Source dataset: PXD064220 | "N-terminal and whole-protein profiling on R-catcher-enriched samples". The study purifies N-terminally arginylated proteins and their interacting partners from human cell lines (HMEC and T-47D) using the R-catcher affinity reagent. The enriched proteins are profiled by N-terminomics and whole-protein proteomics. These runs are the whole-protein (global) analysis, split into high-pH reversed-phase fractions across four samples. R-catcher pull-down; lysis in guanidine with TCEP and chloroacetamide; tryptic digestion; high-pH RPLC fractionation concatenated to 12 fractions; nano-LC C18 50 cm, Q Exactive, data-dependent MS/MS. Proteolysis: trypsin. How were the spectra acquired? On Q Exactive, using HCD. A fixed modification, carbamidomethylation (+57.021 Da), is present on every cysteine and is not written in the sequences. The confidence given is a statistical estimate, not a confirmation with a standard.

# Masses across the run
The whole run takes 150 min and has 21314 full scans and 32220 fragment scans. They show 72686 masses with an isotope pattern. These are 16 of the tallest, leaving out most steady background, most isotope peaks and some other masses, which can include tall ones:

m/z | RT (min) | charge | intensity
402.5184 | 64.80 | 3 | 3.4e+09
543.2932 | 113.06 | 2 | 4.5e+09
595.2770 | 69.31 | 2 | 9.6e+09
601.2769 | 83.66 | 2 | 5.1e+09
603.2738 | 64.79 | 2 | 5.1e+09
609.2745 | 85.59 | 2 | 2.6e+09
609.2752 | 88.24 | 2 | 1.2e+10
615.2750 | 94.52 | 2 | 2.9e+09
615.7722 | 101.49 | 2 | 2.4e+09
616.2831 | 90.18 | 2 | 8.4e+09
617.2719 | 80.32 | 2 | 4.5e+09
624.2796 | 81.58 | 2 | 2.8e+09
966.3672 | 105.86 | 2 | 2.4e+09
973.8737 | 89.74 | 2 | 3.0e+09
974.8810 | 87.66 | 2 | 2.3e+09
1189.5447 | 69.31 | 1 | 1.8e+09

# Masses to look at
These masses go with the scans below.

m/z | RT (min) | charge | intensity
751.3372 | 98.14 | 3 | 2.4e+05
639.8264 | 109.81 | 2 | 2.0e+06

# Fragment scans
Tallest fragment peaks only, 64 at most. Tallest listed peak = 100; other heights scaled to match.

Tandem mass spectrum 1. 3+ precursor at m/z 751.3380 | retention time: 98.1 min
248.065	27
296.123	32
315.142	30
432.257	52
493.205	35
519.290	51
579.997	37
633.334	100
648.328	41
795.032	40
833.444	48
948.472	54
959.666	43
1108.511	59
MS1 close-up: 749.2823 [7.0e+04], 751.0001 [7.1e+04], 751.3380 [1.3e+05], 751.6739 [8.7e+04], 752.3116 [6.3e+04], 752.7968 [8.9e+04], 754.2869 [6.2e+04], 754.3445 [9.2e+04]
Best hit: QWEVPDTASECDSLNSSIGR via the M+1 peak, 0.90
Peak annotations:
mz,ion
315.142,b2
432.257,y4
519.290,y5
633.334,y6
833.444,y8
948.472,y9
1108.511,y10

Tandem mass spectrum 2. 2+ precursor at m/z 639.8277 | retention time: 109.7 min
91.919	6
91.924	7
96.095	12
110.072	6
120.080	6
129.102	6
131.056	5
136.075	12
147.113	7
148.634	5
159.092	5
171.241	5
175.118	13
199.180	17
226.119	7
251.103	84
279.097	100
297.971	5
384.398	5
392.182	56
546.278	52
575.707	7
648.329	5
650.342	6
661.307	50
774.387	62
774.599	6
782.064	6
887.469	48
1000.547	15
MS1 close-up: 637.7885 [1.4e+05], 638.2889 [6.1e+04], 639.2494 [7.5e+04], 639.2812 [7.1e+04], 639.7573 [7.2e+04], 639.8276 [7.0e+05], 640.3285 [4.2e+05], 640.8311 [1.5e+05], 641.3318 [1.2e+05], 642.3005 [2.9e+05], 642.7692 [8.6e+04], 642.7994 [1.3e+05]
Best hit: DYLLIDGQWR, 0.99
Peak annotations:
mz,ion
136.075,Imm-Y
159.092,Imm-W
175.118,y1
251.103,a2
279.097,b2
392.182,b3
546.278,y4
661.307,y5
774.387,y6
887.469,y7
1000.547,y8

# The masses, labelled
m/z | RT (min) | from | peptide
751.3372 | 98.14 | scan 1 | QWEVPDTASECDSLNSSIGR via the M+1 peak
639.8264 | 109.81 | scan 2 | DYLLIDGQWR